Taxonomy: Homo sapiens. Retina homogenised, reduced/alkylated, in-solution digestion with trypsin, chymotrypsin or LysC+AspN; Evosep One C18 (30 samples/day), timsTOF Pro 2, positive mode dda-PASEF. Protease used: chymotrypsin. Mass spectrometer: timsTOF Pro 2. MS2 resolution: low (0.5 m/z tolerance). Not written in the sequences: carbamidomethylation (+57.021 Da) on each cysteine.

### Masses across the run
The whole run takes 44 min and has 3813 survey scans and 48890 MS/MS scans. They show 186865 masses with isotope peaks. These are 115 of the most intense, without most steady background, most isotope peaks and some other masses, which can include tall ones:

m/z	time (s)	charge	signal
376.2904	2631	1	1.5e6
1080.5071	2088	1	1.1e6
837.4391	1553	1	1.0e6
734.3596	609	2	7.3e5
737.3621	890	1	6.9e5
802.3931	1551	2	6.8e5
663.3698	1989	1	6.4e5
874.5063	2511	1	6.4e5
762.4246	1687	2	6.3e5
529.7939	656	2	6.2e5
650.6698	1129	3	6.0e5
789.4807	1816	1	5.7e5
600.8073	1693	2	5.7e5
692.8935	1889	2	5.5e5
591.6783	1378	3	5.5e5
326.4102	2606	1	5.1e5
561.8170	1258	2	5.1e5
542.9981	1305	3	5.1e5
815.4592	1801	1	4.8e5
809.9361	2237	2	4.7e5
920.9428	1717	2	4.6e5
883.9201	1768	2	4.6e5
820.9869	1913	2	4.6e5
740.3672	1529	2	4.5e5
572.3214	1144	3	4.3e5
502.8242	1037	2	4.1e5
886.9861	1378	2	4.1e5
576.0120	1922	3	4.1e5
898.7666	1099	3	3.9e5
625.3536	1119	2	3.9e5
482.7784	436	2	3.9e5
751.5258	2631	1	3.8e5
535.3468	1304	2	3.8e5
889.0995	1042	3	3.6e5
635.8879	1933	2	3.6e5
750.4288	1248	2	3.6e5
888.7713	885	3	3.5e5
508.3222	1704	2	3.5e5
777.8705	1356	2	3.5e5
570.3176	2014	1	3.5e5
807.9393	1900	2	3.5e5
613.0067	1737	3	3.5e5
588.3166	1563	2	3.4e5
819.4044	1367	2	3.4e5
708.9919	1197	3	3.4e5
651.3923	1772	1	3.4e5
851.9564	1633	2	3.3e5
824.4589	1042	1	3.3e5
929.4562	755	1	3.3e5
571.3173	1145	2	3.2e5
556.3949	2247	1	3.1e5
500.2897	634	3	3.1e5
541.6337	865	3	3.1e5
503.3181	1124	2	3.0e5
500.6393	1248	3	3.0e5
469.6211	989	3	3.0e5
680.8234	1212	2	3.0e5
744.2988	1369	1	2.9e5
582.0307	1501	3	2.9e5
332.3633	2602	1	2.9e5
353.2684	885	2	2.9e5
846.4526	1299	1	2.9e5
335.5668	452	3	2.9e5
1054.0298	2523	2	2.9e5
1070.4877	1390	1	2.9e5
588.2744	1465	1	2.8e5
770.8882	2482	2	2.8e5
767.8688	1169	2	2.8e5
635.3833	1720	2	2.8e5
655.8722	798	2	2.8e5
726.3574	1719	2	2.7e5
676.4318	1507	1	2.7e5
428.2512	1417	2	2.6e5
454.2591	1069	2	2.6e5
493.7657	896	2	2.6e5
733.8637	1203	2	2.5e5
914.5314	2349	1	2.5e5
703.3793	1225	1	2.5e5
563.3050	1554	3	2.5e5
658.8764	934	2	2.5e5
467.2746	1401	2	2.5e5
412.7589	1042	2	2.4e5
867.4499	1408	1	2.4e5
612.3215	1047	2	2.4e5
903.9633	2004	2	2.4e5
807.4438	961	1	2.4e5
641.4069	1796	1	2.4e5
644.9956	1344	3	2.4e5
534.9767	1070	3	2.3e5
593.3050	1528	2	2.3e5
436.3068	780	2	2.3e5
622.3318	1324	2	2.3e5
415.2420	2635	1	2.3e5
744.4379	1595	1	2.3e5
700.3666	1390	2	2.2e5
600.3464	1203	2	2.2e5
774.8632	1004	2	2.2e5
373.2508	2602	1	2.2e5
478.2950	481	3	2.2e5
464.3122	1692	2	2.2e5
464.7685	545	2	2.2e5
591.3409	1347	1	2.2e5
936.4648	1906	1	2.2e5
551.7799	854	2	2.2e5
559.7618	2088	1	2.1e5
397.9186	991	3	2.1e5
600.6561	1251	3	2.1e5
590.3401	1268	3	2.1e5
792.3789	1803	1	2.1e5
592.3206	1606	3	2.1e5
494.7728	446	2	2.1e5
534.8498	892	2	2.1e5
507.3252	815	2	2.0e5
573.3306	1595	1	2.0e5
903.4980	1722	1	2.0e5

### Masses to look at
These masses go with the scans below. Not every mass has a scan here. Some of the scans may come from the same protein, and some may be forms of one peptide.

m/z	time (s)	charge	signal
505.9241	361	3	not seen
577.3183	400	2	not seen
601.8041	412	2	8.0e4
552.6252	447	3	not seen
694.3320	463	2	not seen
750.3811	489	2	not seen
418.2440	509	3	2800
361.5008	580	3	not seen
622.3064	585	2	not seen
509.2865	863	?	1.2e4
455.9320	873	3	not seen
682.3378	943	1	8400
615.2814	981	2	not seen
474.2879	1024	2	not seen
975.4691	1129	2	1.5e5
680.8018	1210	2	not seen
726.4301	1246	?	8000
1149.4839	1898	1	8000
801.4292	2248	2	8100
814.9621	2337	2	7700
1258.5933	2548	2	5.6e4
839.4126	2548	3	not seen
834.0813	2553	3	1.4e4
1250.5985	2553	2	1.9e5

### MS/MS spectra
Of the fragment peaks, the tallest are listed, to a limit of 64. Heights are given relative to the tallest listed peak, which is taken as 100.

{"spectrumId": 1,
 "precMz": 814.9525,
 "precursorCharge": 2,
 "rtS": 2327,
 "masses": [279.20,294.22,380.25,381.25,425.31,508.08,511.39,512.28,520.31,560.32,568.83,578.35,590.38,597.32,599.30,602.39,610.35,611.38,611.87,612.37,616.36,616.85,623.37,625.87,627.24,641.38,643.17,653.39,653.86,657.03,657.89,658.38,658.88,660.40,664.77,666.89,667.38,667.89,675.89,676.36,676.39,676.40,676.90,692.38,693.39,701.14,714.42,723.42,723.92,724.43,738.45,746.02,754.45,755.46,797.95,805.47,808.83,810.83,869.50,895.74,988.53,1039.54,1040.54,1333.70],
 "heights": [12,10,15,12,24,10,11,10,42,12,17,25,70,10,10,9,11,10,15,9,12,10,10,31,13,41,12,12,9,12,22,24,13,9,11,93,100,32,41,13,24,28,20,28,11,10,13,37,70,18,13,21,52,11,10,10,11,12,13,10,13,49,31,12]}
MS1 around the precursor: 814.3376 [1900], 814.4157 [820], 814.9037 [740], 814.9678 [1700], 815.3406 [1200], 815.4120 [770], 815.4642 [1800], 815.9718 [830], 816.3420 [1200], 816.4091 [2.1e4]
Fragment assignments:
- y5, 590.38
- b7, 754.45
- b10, 1039.54
- b10 2+, 520.31
- b6, 641.38
- b13 2+, 675.89
- b10 13C, 1040.54
- b11 2+, 568.83
- y3, 380.25
- y9, 988.53
- y2, 279.20
- b13-NH3, 1333.70
- b7 13C, 755.46
- b6-H2O, 623.37
Peptide matches:
1. ENGKLVINGNPITIF (confident, 99%)
Source protein: Glyceraldehyde-3-phosphate dehydrogenase (GAPDH, P04406)

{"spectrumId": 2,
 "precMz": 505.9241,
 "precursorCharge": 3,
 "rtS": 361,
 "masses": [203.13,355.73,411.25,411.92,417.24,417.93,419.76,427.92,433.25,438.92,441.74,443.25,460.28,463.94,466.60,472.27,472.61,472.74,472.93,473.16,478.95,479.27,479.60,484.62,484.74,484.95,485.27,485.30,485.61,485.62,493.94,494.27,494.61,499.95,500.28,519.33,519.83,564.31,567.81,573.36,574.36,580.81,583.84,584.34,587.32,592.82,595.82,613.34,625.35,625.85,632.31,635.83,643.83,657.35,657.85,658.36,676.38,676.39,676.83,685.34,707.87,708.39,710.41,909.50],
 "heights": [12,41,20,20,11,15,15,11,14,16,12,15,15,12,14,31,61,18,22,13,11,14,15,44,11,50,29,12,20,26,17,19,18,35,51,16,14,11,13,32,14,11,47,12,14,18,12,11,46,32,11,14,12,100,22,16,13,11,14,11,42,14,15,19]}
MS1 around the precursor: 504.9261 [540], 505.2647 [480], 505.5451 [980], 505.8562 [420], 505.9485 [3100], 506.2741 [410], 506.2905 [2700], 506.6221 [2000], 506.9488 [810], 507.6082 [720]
Fragment assignments:
- y13 2+, 657.35
- p-H2O 3+, 500.28
- y12 2+, 583.84
- y14 2+, 707.87
- y7 2+, 355.73
- y6, 573.36
- b9 2+, 472.27
- y10, 909.50
- b11 2+, 592.82
- y11 2+, 519.33
- y5-NH3, 443.25
- y9 2+, 419.76
- y5, 460.28
- y7, 710.41
- y6 13C, 574.36
- b4, 479.27
- b2, 203.13
- b14 2+, 685.34
Peptide matches:
1. TTM[Oxidation]EKAGAHLQGGAK (confident, 99%)
Source protein: Glyceraldehyde-3-phosphate dehydrogenase (GAPDH, P04406)

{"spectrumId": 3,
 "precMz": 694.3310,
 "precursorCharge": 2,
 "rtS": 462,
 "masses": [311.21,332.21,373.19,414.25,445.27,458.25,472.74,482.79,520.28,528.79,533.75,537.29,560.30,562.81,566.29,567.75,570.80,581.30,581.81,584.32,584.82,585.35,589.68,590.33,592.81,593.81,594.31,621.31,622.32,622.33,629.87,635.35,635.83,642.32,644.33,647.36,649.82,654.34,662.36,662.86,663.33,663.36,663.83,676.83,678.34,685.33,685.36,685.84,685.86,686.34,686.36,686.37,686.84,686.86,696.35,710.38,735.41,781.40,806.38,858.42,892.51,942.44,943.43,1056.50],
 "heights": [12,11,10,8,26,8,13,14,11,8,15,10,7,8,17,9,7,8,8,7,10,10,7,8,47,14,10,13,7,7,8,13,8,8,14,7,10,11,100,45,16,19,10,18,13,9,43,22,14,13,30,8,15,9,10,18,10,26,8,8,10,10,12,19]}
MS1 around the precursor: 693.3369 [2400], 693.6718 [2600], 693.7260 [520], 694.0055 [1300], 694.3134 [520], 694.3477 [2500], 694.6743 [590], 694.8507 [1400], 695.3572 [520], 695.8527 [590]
Relative to scan 2, the neutral mass is about 128.10 Da lighter. The peaks in common include scan 2's b11 2+. Moved by the same mass: that scan's y5 to 332.21 (y4 here), y6 to 445.27 (y5 here), y10 to 781.40 (y9 here).
Fragment assignments:
- b11 2+, 592.81
- p-H2O 2+, 685.36
- y5, 445.27
- y9, 781.40
- b10, 1056.50
- y8, 710.38
- b6, 678.34
- b9, 943.43
- y4, 332.21
- b7, 735.41
- y10-NH3, 892.51
- b8, 806.38
- b5-NH3, 590.33
Peptide matches:
1. TTM[Oxidation]EKAGAHLQGGA (confident, 99%)
Source protein: Glyceraldehyde-3-phosphate dehydrogenase (GAPDH, P04406)

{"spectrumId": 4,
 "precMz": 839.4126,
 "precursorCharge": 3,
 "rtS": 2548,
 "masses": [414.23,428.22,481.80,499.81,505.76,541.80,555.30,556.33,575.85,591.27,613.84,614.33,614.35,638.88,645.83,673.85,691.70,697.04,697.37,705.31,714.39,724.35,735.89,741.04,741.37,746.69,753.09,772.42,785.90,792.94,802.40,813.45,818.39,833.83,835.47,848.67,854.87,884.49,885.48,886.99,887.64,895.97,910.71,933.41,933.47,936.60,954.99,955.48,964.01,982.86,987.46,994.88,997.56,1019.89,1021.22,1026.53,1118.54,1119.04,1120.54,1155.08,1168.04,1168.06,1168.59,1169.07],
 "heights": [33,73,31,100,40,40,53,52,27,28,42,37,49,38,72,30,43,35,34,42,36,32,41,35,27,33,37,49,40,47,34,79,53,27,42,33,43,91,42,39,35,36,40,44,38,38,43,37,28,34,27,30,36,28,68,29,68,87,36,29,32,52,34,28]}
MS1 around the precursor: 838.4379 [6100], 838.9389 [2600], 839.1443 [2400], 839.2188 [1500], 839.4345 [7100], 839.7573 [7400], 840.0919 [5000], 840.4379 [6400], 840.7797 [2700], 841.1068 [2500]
Fragment assignments:
- b9, 884.49
- b20 2+, 1119.04
- b8, 813.45
- y3, 428.22
- y6, 818.39
- b21 2+, 1168.06
- y7, 933.41
- b9 13C, 885.48
- b12 2+, 613.84
- y5, 705.31
- b14 2+, 735.89
- b10, 997.56
- b7, 714.39
- y4, 591.27
- p-H2O 3+, 833.83
Peptide matches:
1. NSGKVDIVAINDPFIDLNYM[Oxidation]VY (confident, 99%)
Source protein: Glyceraldehyde-3-phosphate dehydrogenase (GAPDH, P04406)

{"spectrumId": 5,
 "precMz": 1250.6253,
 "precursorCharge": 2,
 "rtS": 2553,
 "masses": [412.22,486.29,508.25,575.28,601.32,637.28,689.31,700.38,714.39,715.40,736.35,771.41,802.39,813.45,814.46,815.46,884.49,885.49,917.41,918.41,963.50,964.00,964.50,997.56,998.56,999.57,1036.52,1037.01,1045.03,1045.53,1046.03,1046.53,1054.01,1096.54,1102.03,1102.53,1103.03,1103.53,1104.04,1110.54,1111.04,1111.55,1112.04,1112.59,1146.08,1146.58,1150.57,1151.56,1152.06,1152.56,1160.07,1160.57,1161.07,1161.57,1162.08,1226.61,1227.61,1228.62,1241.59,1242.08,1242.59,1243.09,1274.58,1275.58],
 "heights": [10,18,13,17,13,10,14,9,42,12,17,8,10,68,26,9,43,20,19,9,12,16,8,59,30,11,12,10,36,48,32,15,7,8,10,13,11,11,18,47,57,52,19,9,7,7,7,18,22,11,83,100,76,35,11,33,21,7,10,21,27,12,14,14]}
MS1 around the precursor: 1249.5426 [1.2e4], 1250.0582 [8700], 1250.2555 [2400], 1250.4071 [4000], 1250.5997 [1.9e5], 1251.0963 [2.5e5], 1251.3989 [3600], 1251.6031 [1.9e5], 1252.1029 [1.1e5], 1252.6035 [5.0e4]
Relative to scan 4, this peptide measures about 15.98 Da lighter. The peaks in common include scan 4's b7, b8, b9 and b10. Moved by the same mass, divided by the ion's charge: that scan's b21 2+ to 1160.07, y3 to 412.22, y4 to 575.28, y5 to 689.31, y6 to 802.39.
Fragment assignments:
- b21 2+, 1160.07
- b8, 813.45
- b10, 997.56
- b11, 1111.55
- b20 2+, 1110.54
- b9, 884.49
- b7, 714.39
- b19 2+, 1045.03
- b12, 1226.61
- b10 13C, 998.56
- b8 13C, 814.46
- b12 13C, 1227.61
- b9 13C, 885.49
- y7, 917.41
- b5, 486.29
- y4, 575.28
- y10, 1274.58
- y5, 689.31
- b6, 601.32
- b7 13C, 715.40
- y6, 802.39
- p-H2O 2+, 1241.59
- y3, 412.22
- y7 13C, 918.41
- y20 2+, 1150.57
Peptide matches:
1. NSGKVDIVAINDPFIDLNYMVY (confident, 99%)
Source protein: Glyceraldehyde-3-phosphate dehydrogenase (GAPDH, P04406)

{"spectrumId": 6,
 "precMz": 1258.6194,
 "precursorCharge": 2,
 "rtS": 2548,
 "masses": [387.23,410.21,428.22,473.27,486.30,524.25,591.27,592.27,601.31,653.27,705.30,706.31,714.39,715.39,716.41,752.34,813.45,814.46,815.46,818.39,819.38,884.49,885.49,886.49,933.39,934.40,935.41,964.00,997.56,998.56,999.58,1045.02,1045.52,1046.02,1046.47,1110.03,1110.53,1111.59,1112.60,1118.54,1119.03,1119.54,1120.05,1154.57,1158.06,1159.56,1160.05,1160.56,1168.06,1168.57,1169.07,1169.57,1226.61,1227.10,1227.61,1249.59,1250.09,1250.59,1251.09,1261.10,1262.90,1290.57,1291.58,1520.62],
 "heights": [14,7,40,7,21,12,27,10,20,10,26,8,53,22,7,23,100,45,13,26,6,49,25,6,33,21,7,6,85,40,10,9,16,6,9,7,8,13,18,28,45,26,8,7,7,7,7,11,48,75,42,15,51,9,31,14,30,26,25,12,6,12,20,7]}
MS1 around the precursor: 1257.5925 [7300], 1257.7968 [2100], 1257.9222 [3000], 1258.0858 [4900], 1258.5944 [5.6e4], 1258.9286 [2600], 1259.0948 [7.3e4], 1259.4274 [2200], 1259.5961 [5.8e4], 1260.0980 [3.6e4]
Same neutral mass as scan 4, in a different charge state and at about the same time. The peaks in common include that scan's b9, b10, b20 2+, y3, y4, y5, y6 and y7.
Fragment assignments:
- b8, 813.45
- b10, 997.56
- b21 2+, 1168.57
- b7, 714.39
- b12, 1226.61
- b9, 884.49
- b8 13C, 814.46
- b20 2+, 1119.03
- y3, 428.22
- b10 13C, 998.56
- y7, 933.39
- p-H2O 2+, 1250.09
- y4, 591.27
- y6, 818.39
- p-NH3 2+, 1250.59
- y5, 705.30
- b9 13C, 885.49
- b7 13C, 715.39
- y7 13C, 934.40
- b5, 486.30
- b6, 601.31
- b4, 387.23
- b11, 1111.59
- y10, 1290.57
- y4 13C, 592.27
- b19 2+, 1045.02
- y8, 1046.47
- y5 13C, 706.31
- y20 2+, 1158.06
- y3-H2O, 410.21
- y6 13C, 819.38
Peptide matches:
1. NSGKVDIVAINDPFIDLNYM[Oxidation]VY (confident, 99%)
Source protein: Glyceraldehyde-3-phosphate dehydrogenase (GAPDH, P04406)

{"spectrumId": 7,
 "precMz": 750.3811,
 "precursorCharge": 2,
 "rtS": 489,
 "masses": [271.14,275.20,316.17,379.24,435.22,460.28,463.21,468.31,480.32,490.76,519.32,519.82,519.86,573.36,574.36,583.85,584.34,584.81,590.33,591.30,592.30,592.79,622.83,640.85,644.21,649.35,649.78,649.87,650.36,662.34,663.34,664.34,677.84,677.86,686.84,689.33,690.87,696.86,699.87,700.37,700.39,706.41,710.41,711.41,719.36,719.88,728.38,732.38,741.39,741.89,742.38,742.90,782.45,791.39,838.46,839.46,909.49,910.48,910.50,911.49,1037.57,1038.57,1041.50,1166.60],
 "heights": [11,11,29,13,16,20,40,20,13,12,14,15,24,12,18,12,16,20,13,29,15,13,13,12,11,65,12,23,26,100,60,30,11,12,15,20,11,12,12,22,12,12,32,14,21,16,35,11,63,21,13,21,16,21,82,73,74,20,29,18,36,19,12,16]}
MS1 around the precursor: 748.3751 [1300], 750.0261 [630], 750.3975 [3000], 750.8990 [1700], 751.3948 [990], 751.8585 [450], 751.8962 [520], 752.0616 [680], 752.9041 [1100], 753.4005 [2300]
Compared with scan 2, this peptide measures about 16.00 Da lighter. Shared peaks include scan 2's y5, y6, y7, y10, y11 2+ and y12 2+. Moved by the same mass, divided by the ion's charge: that scan's b4 to 463.21, y13 2+ to 649.35, y14 2+ to 699.87.
Fragment assignments:
- b6, 662.34
- y9, 838.46
- y10, 909.49
- y13 2+, 649.35
- p-H2O 2+, 741.39
- b4, 463.21
- y11, 1037.57
- y7, 710.41
- b5, 591.30
- b3-H2O, 316.17
- b7, 719.36
- y5, 460.28
- y10 13C, 910.48
- y11 13C, 1038.57
- b5-NH3, 574.36
- a4, 435.22
- y12, 1166.60
- b5 13C, 592.30
- y7 13C, 711.41
- y11 2+, 519.32
- y14 2+, 699.87
- y12 2+, 583.85
- y6, 573.36
- y3, 275.20
Peptide matches:
1. TTMEKAGAHLQGGAK (confident, 99%)
Source protein: Glyceraldehyde-3-phosphate dehydrogenase (GAPDH, P04406)

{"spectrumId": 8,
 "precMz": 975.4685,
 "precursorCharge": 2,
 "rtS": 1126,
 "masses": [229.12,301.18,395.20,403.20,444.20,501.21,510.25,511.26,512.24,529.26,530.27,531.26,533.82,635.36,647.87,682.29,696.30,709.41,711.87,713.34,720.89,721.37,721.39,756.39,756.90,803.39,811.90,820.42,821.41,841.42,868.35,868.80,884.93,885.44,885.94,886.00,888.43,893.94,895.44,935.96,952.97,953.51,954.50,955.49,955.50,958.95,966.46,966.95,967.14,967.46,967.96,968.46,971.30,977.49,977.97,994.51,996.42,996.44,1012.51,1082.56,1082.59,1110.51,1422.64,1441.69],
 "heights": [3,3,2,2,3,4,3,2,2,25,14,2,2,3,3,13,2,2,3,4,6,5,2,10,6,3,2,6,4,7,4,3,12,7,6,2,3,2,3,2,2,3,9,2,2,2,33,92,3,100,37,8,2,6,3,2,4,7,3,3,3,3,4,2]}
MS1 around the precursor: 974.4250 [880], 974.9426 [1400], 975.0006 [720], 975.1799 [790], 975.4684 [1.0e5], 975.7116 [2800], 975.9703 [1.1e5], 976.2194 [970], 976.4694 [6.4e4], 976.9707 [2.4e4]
Fragment assignments:
- p-H2O 2+, 966.95
- b4, 529.26
- y7, 682.29
- b16 2+, 884.93
- b13 2+, 756.39
- b8, 954.50
- b7, 841.42
- y9, 996.44
- y8, 868.35
- b12-H2O, 1422.64
- a4, 501.21
- b6, 713.34
- y5, 510.25
- b9, 1082.56
- b4-NH3, 512.24
- b6-NH3, 696.30
- b8 13C, 955.49
Peptide matches:
1. QERDPSKIKWGDAGAEY (confident, 99%)
Source protein: Glyceraldehyde-3-phosphate dehydrogenase (GAPDH, P04406)

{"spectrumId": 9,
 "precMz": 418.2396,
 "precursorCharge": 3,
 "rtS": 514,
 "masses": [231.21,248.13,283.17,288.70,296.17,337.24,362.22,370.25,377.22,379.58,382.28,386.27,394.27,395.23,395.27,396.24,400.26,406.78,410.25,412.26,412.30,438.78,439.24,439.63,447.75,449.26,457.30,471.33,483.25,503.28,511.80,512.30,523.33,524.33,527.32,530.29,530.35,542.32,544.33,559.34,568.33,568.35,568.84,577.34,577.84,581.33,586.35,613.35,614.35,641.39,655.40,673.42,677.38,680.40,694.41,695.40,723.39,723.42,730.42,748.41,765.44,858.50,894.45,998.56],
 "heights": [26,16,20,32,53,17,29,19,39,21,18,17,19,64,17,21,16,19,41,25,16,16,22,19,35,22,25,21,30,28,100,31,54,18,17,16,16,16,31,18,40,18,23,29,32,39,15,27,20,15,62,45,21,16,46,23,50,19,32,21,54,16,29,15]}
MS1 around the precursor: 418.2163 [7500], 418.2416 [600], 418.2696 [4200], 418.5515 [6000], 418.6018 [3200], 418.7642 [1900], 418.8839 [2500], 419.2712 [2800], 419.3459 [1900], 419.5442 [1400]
Fragment assignments:
- b10 2+, 511.80
- b4, 395.23
- b5, 523.33
- b3, 296.17
- b7, 723.39
- b8-H2O 2+, 410.25
- b11 2+, 568.33
- b4-H2O, 377.22
- b9 2+, 447.75
- b6-H2O 2+, 288.70
- y7, 730.42
- b9, 894.45
- b7 2+, 362.22
- y2, 231.21
- p-H2O 3+, 412.26
- b11-H2O 2+, 559.34
- b5 13C, 524.33
- b9-H2O 2+, 438.78
- y5, 530.35
- y8, 858.50
Peptide matches:
1. HGTVKAENGKLV (confident, 99%)
Source protein: Glyceraldehyde-3-phosphate dehydrogenase (GAPDH, P04406)

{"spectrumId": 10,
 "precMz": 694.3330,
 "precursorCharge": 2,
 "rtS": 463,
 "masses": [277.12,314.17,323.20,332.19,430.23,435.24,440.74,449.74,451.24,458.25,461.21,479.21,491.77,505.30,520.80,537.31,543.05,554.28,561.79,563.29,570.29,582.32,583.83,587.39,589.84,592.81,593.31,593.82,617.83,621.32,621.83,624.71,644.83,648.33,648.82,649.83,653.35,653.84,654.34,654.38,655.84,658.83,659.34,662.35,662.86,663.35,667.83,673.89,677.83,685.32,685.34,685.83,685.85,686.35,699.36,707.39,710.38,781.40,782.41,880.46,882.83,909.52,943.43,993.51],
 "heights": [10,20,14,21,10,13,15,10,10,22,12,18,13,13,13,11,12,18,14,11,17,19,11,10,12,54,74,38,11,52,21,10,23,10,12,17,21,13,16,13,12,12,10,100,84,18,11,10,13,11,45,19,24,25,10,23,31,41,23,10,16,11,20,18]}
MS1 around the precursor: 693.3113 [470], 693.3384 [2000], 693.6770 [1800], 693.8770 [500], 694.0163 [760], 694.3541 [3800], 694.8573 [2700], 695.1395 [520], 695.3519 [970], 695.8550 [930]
Same precursor as scan 3 and at about the same time. The peaks in common include that scan's b9, b11 2+, y8 and y9.
Fragment assignments:
- y12 2+, 593.31
- b11 2+, 592.81
- b12 2+, 621.32
- p-H2O 2+, 685.34
- y9, 781.40
- y8, 710.38
- y9 13C, 782.41
- y7, 653.35
- y4 or b3-H2O, 332.19
- b9, 943.43
- y4-H2O, 314.17
- y6, 582.32
- b4, 479.21
- b4-H2O, 461.21
- y10, 909.52
- a4, 451.24
Peptide matches:
1. TTM[Oxidation]EKAGAHLQGGA (confident, 99%)
Source protein: Glyceraldehyde-3-phosphate dehydrogenase (GAPDH, P04406)

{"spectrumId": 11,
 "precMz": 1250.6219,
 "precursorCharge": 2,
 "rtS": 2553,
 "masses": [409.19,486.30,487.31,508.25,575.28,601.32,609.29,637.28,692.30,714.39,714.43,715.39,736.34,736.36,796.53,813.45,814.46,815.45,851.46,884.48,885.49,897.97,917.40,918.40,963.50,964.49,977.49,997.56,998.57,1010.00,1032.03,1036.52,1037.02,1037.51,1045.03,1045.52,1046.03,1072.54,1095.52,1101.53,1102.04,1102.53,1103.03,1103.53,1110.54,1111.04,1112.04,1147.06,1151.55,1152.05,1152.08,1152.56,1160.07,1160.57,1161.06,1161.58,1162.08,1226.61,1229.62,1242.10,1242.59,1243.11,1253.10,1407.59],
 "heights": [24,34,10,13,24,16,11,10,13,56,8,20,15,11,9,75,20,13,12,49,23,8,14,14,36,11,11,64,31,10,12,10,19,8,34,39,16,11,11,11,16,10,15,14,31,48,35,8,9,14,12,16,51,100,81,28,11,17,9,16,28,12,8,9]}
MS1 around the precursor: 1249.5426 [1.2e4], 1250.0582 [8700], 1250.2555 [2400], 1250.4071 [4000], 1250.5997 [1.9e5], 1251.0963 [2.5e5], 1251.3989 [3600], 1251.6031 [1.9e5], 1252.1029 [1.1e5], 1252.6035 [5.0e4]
The same precursor as scan 5 and at about the same time. The peaks in common include that scan's b9, b10, b12, b19 2+, b20 2+, b21 2+, y4 and y7.
Fragment assignments:
- b8, 813.45
- b10, 997.56
- b7, 714.39
- b21 2+, 1160.07
- b9, 884.48
- b18 2+, 963.50
- b19 2+, 1045.03
- b5, 486.30
- b20 2+, 1110.54
- b10 13C, 998.57
- y4, 575.28
- b9 13C, 885.49
- b8 13C, 814.46
- b12, 1226.61
- b6, 601.32
- y7, 917.40
- b5 13C, 487.31
- b8-NH3, 796.53
Peptide matches:
1. NSGKVDIVAINDPFIDLNYMVY (confident, 99%)
Source protein: Glyceraldehyde-3-phosphate dehydrogenase (GAPDH, P04406)

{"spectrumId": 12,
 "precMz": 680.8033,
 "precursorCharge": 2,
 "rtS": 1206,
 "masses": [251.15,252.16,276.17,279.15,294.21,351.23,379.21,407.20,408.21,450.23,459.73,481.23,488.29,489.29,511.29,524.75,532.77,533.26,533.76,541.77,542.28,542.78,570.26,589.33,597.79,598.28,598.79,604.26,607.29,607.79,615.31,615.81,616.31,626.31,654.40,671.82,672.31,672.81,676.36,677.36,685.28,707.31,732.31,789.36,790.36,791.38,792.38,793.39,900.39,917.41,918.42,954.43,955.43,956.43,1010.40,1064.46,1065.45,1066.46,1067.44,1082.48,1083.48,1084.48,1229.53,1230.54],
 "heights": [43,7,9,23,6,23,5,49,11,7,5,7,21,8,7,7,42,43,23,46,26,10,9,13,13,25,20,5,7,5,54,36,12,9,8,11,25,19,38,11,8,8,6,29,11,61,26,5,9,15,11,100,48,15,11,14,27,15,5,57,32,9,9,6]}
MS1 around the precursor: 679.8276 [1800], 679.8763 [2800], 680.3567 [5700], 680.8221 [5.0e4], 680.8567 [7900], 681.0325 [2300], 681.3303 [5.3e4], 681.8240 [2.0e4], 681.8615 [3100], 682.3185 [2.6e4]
Fragment assignments:
- y8, 954.43
- y7, 791.38
- y9, 1082.48
- y10 2+, 615.31
- b3, 407.20
- y8 13C, 955.43
- y9 2+, 541.77
- a2, 251.15
- y6, 676.36
- y9 13C, 1083.48
- y9-NH3, 1065.45
- y7 13C, 792.38
- a4, 542.28
- b10 2+, 598.28
- y3, 351.23
- b2, 279.15
- y4, 488.29
- y9-NH3 13C, 1066.46
- y9-H2O, 1064.46
- y5, 589.33
- p-H2O 2+, 671.82
- b8, 1010.40
- y6 13C, 677.36
- b3 13C, 408.21
- y2-H2O, 276.17
- b4, 570.26
- y10, 1229.53
- y4 13C, 489.29
- b5, 685.28
- y10 13C, 1230.54
- y2, 294.21
- a3, 379.21
- b9, 1067.44
Peptide matches:
1. MFQYDSTHGKF (confident, 99%)
Source protein: Glyceraldehyde-3-phosphate dehydrogenase (GAPDH, P04406)

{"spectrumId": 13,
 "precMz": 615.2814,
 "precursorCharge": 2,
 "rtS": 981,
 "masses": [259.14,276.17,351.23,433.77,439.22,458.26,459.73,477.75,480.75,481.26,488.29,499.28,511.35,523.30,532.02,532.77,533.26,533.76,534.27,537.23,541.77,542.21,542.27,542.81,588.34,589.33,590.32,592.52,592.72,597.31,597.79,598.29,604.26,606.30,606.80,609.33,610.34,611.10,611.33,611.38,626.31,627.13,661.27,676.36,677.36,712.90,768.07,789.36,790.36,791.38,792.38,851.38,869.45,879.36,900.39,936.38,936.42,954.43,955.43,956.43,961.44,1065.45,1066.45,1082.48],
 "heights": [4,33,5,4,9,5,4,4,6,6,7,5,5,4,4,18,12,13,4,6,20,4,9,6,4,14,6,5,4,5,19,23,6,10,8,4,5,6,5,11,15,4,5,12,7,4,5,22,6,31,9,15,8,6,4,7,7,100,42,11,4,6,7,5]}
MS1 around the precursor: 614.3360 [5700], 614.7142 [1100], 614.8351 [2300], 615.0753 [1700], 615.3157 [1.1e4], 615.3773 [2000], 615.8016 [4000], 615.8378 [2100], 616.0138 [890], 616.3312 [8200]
Compared with scan 12, this peptide measures about 131.04 Da lighter. Recurring here: that scan's y3, y4, y5, y6, y7, y8, y9 and y9 2+. Moved by the same mass: that scan's b3 to 276.17 (b2 here), b4 to 439.22 (b3 here), b8 to 879.36 (b7 here), b9 to 936.38 (b8 here).
Fragment assignments:
- y8, 954.43
- y8 13C, 955.43
- b2, 276.17
- y7, 791.38
- y9 2+, 541.77
- b9 2+ or y9-H2O 2+, 532.77
- a7, 851.38
- y5, 589.33
- y6, 676.36
- p-H2O 2+, 606.30
- b3, 439.22
- y7 13C, 792.38
- y6 13C, 677.36
- y4, 488.29
- b8, 936.38
- y9-NH3, 1065.45
- y5 13C, 590.32
- b7, 879.36
- b4-NH3, 537.23
- y3, 351.23
- y9, 1082.48
- y8 2+, 477.75
- b2-NH3, 259.14
Peptide matches:
1. FQYDSTHGKF (confident, 99%)
Source protein: Glyceraldehyde-3-phosphate dehydrogenase (GAPDH, P04406)

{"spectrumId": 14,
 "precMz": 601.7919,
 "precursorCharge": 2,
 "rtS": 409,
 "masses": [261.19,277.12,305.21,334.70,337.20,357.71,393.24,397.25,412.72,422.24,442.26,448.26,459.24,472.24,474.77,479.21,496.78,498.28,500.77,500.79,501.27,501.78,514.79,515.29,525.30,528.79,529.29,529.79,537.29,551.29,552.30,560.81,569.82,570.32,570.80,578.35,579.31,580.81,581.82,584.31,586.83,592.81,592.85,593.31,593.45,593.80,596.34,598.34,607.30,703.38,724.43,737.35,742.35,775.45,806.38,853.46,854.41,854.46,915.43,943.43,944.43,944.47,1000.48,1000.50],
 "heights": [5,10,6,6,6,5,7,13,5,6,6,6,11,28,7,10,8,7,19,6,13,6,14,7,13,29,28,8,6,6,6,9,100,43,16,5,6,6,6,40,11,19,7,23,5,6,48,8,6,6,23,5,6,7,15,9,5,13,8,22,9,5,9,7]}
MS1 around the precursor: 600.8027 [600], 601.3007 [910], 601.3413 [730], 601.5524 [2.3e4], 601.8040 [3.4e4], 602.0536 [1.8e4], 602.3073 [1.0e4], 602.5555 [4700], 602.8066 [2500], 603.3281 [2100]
Relative to scan 3, the neutral mass is about 185.08 Da lighter. The peaks in common include that scan's b8 and b9. Shifted by that mass: that scan's y8 to 525.30 (y5 here), y9 to 596.34 (y6 here).
Fragment assignments:
- y6, 596.34
- b10 2+, 528.79
- b9 2+, 472.24
- y7, 724.43
- b9, 943.43
- y9 2+, 500.77
- p-H2O 2+, 592.81
- b8, 806.38
- y3, 397.25
- y5, 525.30
- b4, 479.21
- y9, 1000.48
- b9 13C, 944.43
- y8, 853.46
- a9, 915.43
- b5, 607.30
- y10 2+, 551.29
- y8 13C, 854.41
- y6-H2O, 578.35
Peptide matches:
1. TTM[Oxidation]EKAGAHLQ (confident, 99%)
Source protein: Glyceraldehyde-3-phosphate dehydrogenase (GAPDH, P04406)

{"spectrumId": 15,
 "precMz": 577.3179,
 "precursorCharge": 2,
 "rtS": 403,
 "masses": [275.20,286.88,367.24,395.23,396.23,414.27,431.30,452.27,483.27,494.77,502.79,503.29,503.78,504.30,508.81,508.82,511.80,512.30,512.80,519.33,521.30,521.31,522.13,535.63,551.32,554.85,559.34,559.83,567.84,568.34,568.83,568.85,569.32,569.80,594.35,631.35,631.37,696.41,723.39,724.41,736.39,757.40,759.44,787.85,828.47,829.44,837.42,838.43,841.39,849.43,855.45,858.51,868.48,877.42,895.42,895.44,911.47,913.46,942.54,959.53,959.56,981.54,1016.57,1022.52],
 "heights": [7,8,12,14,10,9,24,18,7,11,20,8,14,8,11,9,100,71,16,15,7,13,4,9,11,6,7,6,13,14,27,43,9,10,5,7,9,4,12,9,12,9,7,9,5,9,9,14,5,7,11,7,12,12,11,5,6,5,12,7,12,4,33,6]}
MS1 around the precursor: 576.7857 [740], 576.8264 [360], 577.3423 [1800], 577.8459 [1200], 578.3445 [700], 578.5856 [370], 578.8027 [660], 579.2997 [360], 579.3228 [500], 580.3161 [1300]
Against scan 9, the neutral mass is about 99.08 Da lighter. Recurring here: scan 9's b4, b7 and b10 2+. Shifted by that mass: scan 9's y5 to 431.30 (y4 here), y7 to 631.37 (y6 here), y8 to 759.44 (y7 here).
Fragment assignments:
- b10 2+, 511.80
- y10, 1016.57
- y4, 431.30
- p-H2O 2+, 568.34
- b4, 395.23
- b9-NH3, 877.42
- y9, 959.56
- b7, 723.39
- y9-NH3, 942.54
- a4, 367.24
- y10 2+, 508.81
- y4-NH3, 414.27
- y6, 631.37
- b8, 837.42
- y7, 759.44
- y8, 858.51
- b10, 1022.52
- b6, 594.35
- y8-NH3, 841.39
Peptide matches:
1. HGTVKAENGKL (confident, 99%)
Source protein: Glyceraldehyde-3-phosphate dehydrogenase (GAPDH, P04406)

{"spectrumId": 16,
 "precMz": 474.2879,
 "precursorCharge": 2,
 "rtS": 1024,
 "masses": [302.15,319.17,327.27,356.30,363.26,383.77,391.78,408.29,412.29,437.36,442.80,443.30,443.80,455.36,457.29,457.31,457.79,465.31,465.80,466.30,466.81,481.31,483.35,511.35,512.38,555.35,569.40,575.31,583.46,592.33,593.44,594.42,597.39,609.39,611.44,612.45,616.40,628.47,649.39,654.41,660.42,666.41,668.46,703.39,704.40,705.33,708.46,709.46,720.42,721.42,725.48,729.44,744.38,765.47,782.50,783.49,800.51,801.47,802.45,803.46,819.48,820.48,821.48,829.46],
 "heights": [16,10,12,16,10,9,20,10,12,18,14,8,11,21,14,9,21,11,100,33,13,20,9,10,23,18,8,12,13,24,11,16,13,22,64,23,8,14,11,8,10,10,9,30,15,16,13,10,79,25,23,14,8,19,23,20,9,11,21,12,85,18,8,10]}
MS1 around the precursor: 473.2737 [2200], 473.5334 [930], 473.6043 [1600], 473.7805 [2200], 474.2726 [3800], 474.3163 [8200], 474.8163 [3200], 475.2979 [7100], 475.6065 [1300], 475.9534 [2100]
Fragment assignments:
- y8, 819.48
- y7, 720.42
- b6, 611.44
- y7-NH3, 703.39
- y7 13C, 721.42
- y6, 592.33
- b6 13C, 612.45
- b7, 725.48
- b5, 512.38
- b8, 782.50
- y8-NH3, 802.45
- b4, 455.36
- b8-NH3, 765.47
- b4-H2O, 437.36
- y8 13C, 820.48
- b3, 356.30
- b6-NH3, 594.42
- y7-NH3 13C, 704.40
- b7-NH3, 708.46
- y8-NH3 13C, 803.46
- y6-NH3, 575.31
- p-H2O 2+, 465.31
- y3-H2O, 319.17
Peptide matches:
1. KVKVGVNGF (confident, 99%)
Source protein: Glyceraldehyde-3-phosphate dehydrogenase (GAPDH, P04406)

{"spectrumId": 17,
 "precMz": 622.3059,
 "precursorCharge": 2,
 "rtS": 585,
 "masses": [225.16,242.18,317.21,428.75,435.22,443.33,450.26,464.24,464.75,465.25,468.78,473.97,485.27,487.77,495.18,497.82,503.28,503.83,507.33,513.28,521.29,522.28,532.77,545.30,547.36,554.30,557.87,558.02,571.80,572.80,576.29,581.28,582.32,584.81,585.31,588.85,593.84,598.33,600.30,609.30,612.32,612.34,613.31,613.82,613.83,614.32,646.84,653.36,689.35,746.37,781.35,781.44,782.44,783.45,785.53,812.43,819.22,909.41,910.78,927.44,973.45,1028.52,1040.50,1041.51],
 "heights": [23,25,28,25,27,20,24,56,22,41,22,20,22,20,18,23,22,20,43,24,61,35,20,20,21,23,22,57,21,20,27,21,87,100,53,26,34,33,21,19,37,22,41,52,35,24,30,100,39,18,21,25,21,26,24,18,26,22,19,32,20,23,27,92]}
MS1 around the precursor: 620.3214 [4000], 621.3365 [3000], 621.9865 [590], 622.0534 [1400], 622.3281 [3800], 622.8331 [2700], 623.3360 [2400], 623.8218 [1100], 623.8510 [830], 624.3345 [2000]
Compared with scan 7, the neutral mass is about 256.15 Da lighter. Moved by the same mass, divided by the ion's charge: that scan's y6 to 317.21 (y3 here), y9 to 582.32 (y6 here), y10 to 653.36 (y7 here), y11 to 781.44 (y8 here), y13 2+ to 521.29 (y10 2+ here).
Fragment assignments:
- b11 2+, 584.81
- y7, 653.36
- y10, 1041.51
- y6, 582.32
- y10 2+, 521.29
- b9 2+, 464.24
- y5-H2O, 507.33
- p-H2O 2+, 613.31
- b9, 927.44
- y3, 317.21
- a4, 435.22
- b10, 1040.50
- y8, 781.44
- b9-H2O, 909.41
- y11 2+, 571.80
Peptide matches:
1. TTMEKAGAHLQG (confident, 99%)
Source protein: Glyceraldehyde-3-phosphate dehydrogenase (GAPDH, P04406)

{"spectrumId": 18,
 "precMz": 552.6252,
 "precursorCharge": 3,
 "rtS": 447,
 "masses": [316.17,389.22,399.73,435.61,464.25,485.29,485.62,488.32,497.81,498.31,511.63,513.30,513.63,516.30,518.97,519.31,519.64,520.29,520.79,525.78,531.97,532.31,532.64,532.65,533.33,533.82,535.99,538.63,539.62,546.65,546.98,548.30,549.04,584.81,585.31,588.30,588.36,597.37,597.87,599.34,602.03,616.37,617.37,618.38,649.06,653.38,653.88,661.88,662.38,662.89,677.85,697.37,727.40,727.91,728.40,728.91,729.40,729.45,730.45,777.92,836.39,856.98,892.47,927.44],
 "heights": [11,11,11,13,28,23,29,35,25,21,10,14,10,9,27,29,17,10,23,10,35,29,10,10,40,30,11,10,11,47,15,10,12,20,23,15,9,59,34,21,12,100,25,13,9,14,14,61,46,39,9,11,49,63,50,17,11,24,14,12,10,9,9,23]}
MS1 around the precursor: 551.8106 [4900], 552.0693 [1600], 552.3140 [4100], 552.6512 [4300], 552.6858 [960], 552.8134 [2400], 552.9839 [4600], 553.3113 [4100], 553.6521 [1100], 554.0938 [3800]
Against scan 7, the neutral mass is about 156.11 Da heavier. Recurring here: that scan's b6. Shifted by that mass, divided by the ion's charge: scan 7's y5 to 616.37 (y6 here), y6 to 729.45 (y7 here), y11 2+ to 597.37 (y12 2+ here), y12 2+ to 661.88 (y13 2+ here), y13 2+ to 727.40 (y14 2+ here).
Fragment assignments:
- y6, 616.37
- y13 2+, 661.88
- y12 2+, 597.37
- y14 2+, 727.40
- p-H2O 3+, 546.65
- b6, 662.38
- y11 2+, 533.33
- y5, 488.32
- b9 2+, 464.25
- y10 2+, 497.81
- y6 13C, 617.37
- y7, 729.45
- b10 2+, 520.79
- b9, 927.44
- y6-NH3, 599.34
- b11 2+, 584.81
- y7 13C, 730.45
- y15 2+, 777.92
- b3-H2O, 316.17
Peptide matches:
1. TTMEKAGAHLQGGAKR (confident, 99%)
Source protein: Glyceraldehyde-3-phosphate dehydrogenase (GAPDH, P04406)

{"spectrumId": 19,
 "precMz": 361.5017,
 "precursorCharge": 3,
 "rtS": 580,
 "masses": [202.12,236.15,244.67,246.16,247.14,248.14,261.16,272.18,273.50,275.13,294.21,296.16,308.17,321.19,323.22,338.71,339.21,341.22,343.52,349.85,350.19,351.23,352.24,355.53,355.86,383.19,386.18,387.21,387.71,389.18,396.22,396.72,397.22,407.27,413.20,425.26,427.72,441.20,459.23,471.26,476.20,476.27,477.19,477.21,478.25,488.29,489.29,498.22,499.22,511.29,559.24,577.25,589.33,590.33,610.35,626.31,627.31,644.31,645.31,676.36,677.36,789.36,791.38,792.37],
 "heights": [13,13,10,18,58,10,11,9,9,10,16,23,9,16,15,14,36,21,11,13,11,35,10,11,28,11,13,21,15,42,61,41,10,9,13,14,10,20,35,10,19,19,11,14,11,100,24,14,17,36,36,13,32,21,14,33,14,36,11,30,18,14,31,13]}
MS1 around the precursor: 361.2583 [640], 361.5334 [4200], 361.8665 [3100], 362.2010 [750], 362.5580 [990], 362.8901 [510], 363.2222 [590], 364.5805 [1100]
Relative to scan 13, this peptide measures about 147.06 Da lighter. Shared peaks include that scan's y3, y4, y5, y6 and y7. Shifted by that mass: scan 13's b8 to 789.36 (b7 here).
Fragment assignments:
- y4, 488.29
- y7 2+, 396.22
- b3-H2O, 389.18
- y3, 351.23
- b8 2+, 459.23
- y5, 589.33
- y7, 791.38
- y6, 676.36
- y4 13C, 489.29
- b4-H2O, 476.20
- y6 13C, 677.36
- y2, 294.21
- y6 2+, 338.71
- b7, 789.36
- b5-H2O, 577.25
- y7 13C, 792.37
- y4 2+, 244.67
- y3 13C, 352.24
- b2-NH3, 275.13
- b3, 407.27
Peptide matches:
1. QYDSTHGKF (confident, 99%)
Source protein: Glyceraldehyde-3-phosphate dehydrogenase (GAPDH, P04406)

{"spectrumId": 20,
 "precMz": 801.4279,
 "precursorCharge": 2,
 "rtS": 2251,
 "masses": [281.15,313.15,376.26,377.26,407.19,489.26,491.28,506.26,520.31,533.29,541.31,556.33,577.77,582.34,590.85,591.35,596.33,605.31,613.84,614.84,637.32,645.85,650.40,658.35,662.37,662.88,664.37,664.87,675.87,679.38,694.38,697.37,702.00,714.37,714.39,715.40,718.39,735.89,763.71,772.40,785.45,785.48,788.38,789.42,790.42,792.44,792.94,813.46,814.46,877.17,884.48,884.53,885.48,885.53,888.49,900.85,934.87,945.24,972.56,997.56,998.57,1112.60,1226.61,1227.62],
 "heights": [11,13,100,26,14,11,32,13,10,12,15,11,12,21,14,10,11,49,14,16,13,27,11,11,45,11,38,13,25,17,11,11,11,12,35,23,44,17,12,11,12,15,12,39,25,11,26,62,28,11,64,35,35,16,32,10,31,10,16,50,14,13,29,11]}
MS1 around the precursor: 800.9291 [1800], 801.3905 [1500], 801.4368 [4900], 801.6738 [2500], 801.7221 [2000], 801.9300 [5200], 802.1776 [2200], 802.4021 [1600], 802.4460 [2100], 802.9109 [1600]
Relative to scan 11, the neutral mass is about 898.39 Da lighter. Shared peaks include that scan's b7, b8, b9, b10 and b12.
Fragment assignments:
- y3, 376.26
- b9, 884.48
- b8, 813.46
- b10, 997.56
- y5, 605.31
- b13 2+, 662.37
- y6, 718.39
- y7, 789.42
- b7, 714.39
- y4, 491.28
- y8, 888.49
- b12, 1226.61
- b8 13C, 814.46
- y3 13C, 377.26
- y7 13C, 790.42
- a8, 785.48
- b10 13C, 998.57
- p-H2O 2+, 792.44
- b12 13C, 1227.62
- b7-NH3, 697.37
- y7-NH3, 772.40
Peptide matches:
1. NSGKVDIVAINDPFI (confident, 99%)
Source protein: Glyceraldehyde-3-phosphate dehydrogenase (GAPDH, P04406)

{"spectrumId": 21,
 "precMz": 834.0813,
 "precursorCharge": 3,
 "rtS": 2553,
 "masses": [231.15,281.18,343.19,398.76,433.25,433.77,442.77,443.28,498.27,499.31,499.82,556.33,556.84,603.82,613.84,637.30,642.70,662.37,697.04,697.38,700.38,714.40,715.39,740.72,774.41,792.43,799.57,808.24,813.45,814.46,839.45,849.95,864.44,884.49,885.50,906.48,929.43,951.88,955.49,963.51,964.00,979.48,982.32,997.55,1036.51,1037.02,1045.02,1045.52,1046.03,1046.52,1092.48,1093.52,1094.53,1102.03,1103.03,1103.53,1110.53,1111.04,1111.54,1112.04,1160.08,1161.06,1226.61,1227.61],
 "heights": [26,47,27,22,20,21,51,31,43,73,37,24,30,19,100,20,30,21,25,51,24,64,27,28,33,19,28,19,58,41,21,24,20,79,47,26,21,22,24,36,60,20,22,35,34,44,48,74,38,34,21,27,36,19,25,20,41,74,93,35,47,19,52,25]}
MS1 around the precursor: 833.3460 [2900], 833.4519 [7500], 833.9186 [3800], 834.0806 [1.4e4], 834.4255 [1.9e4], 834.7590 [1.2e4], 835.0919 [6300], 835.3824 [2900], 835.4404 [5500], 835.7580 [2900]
The same neutral mass as scan 11, at another charge and at about the same time. Shared peaks include that scan's b7, b8, b9, b10, b12, b18 2+, b19 2+ and b21 2+.
Fragment assignments:
- b12 2+, 613.84
- b11, 1111.54
- b9, 884.49
- b19 2+, 1045.52
- b20 2+, 1111.04
- b10 2+, 499.31
- b7, 714.40
- b8, 813.45
- b12, 1226.61
- b9 2+, 442.77
- b9 13C, 885.50
- y2, 281.18
- b21 2+, 1160.08
- b18 2+, 963.51
- b10, 997.55
- b7 13C, 715.39
- a3, 231.15
- b17 2+, 906.48
- b12 13C, 1227.61
- b11 2+, 556.33
- b16 2+, 849.95
- b13 2+, 662.37
- b10-H2O, 979.48
- b15 2+, 792.43
- b20-NH3 2+ or b20-H2O 2+, 1102.03
Peptide matches:
1. NSGKVDIVAINDPFIDLNYMVY (confident, 99%)
Source protein: Glyceraldehyde-3-phosphate dehydrogenase (GAPDH, P04406)

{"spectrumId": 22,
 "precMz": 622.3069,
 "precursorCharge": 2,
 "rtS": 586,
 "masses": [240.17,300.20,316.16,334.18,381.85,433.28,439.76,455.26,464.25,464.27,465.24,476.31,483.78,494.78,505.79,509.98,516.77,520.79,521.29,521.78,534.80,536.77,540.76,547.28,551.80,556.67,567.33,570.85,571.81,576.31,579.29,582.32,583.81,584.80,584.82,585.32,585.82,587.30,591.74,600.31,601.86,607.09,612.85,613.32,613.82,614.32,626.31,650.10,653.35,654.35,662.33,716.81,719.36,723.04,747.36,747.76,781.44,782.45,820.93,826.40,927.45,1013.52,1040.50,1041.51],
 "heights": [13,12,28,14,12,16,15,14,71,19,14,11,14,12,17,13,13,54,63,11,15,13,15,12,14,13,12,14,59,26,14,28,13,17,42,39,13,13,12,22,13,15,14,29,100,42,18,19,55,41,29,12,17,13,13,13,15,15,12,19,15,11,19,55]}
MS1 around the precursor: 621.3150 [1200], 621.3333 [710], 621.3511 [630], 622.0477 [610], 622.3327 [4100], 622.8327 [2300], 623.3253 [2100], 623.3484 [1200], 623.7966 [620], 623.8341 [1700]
Same precursor as scan 17 and at about the same time. The peaks in common include that scan's b10, b11 2+, y6, y7, y8, y10, y10 2+ and y11 2+.
Fragment assignments:
- b9 2+, 464.25
- y10 2+, 521.29
- y11 2+, 571.81
- y7, 653.35
- y10, 1041.51
- b10 2+, 520.79
- b11 2+, 584.82
- p-H2O 2+, 613.32
- b6, 662.33
- y6, 582.32
- b3-H2O, 316.16
- b10, 1040.50
- b7, 719.36
- b9, 927.45
- y8, 781.44
- b3, 334.18
- y3-NH3, 300.20
Peptide matches:
1. TTMEKAGAHLQG (confident, 99%)
Source protein: Glyceraldehyde-3-phosphate dehydrogenase (GAPDH, P04406)

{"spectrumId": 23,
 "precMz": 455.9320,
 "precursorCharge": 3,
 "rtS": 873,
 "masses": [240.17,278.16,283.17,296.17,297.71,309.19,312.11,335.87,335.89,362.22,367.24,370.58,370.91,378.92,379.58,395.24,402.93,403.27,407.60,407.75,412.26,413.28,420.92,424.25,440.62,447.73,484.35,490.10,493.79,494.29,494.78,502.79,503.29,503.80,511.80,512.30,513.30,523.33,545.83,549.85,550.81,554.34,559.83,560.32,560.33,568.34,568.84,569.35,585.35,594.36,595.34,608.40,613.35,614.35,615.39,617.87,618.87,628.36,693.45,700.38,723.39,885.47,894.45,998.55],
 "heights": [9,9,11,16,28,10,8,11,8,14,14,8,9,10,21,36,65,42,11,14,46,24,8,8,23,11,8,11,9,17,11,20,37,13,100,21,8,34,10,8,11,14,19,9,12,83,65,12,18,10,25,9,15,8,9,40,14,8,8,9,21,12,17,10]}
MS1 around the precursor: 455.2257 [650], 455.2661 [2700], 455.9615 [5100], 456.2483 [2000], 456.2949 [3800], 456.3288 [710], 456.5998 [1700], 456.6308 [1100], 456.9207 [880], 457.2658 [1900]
Relative to scan 9, this peptide measures about 113.08 Da heavier. The peaks in common include scan 9's b4, b5, b7, b7 2+, b9, b9 2+, b10 2+ and b11 2+.
Fragment assignments:
- b10 2+, 511.80
- b11 2+, 568.34
- b12 3+, 412.26
- b12 2+, 617.87
- b4, 395.24
- b5, 523.33
- b6 2+, 297.71
- b7, 723.39
- b10-H2O 2+, 502.79
- b9, 894.45
- b3, 296.17
- b7 2+, 362.22
- a4, 367.24
- b9 2+, 447.73
- b6, 594.36
- b3-H2O, 278.16
Peptide matches:
1. HGTVKAENGKLVI (confident, 99%)
Source protein: Glyceraldehyde-3-phosphate dehydrogenase (GAPDH, P04406)

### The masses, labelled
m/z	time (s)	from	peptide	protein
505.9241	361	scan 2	TTM[Oxidation]EKAGAHLQGGAK	GAPDH
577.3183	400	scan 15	HGTVKAENGKL	GAPDH
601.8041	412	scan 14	TTM[Oxidation]EKAGAHLQ	GAPDH
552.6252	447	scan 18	TTMEKAGAHLQGGAKR	GAPDH
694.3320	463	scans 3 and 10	TTM[Oxidation]EKAGAHLQGGA	GAPDH
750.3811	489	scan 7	TTMEKAGAHLQGGAK	GAPDH
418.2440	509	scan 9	HGTVKAENGKLV	GAPDH
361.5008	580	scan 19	QYDSTHGKF	GAPDH
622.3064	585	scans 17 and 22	TTMEKAGAHLQG	GAPDH
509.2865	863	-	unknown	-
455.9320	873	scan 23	HGTVKAENGKLVI	GAPDH
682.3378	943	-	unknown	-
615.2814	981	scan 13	FQYDSTHGKF	GAPDH
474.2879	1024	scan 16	KVKVGVNGF	GAPDH
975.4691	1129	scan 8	QERDPSKIKWGDAGAEY	GAPDH
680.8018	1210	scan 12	MFQYDSTHGKF	GAPDH
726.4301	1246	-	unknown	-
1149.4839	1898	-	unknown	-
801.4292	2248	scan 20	NSGKVDIVAINDPFI	GAPDH
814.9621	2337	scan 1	ENGKLVINGNPITIF	GAPDH
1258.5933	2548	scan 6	NSGKVDIVAINDPFIDLNYM[Oxidation]VY	GAPDH
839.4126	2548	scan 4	NSGKVDIVAINDPFIDLNYM[Oxidation]VY	GAPDH
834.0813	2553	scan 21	NSGKVDIVAINDPFIDLNYMVY	GAPDH
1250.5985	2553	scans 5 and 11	NSGKVDIVAINDPFIDLNYMVY	GAPDH

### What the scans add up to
- Scans 1, 2, 3, 4, 5, 6, 7, 8, 9, 10, 11, 12, 13, 14, 15, 16, 17, 18, 19, 20, 21, 22 and 23: 16 peptides of Glyceraldehyde-3-phosphate dehydrogenase (GAPDH, P04406). These scans cover residues 3-11, 24-94 and 103-118 of its 335 residues.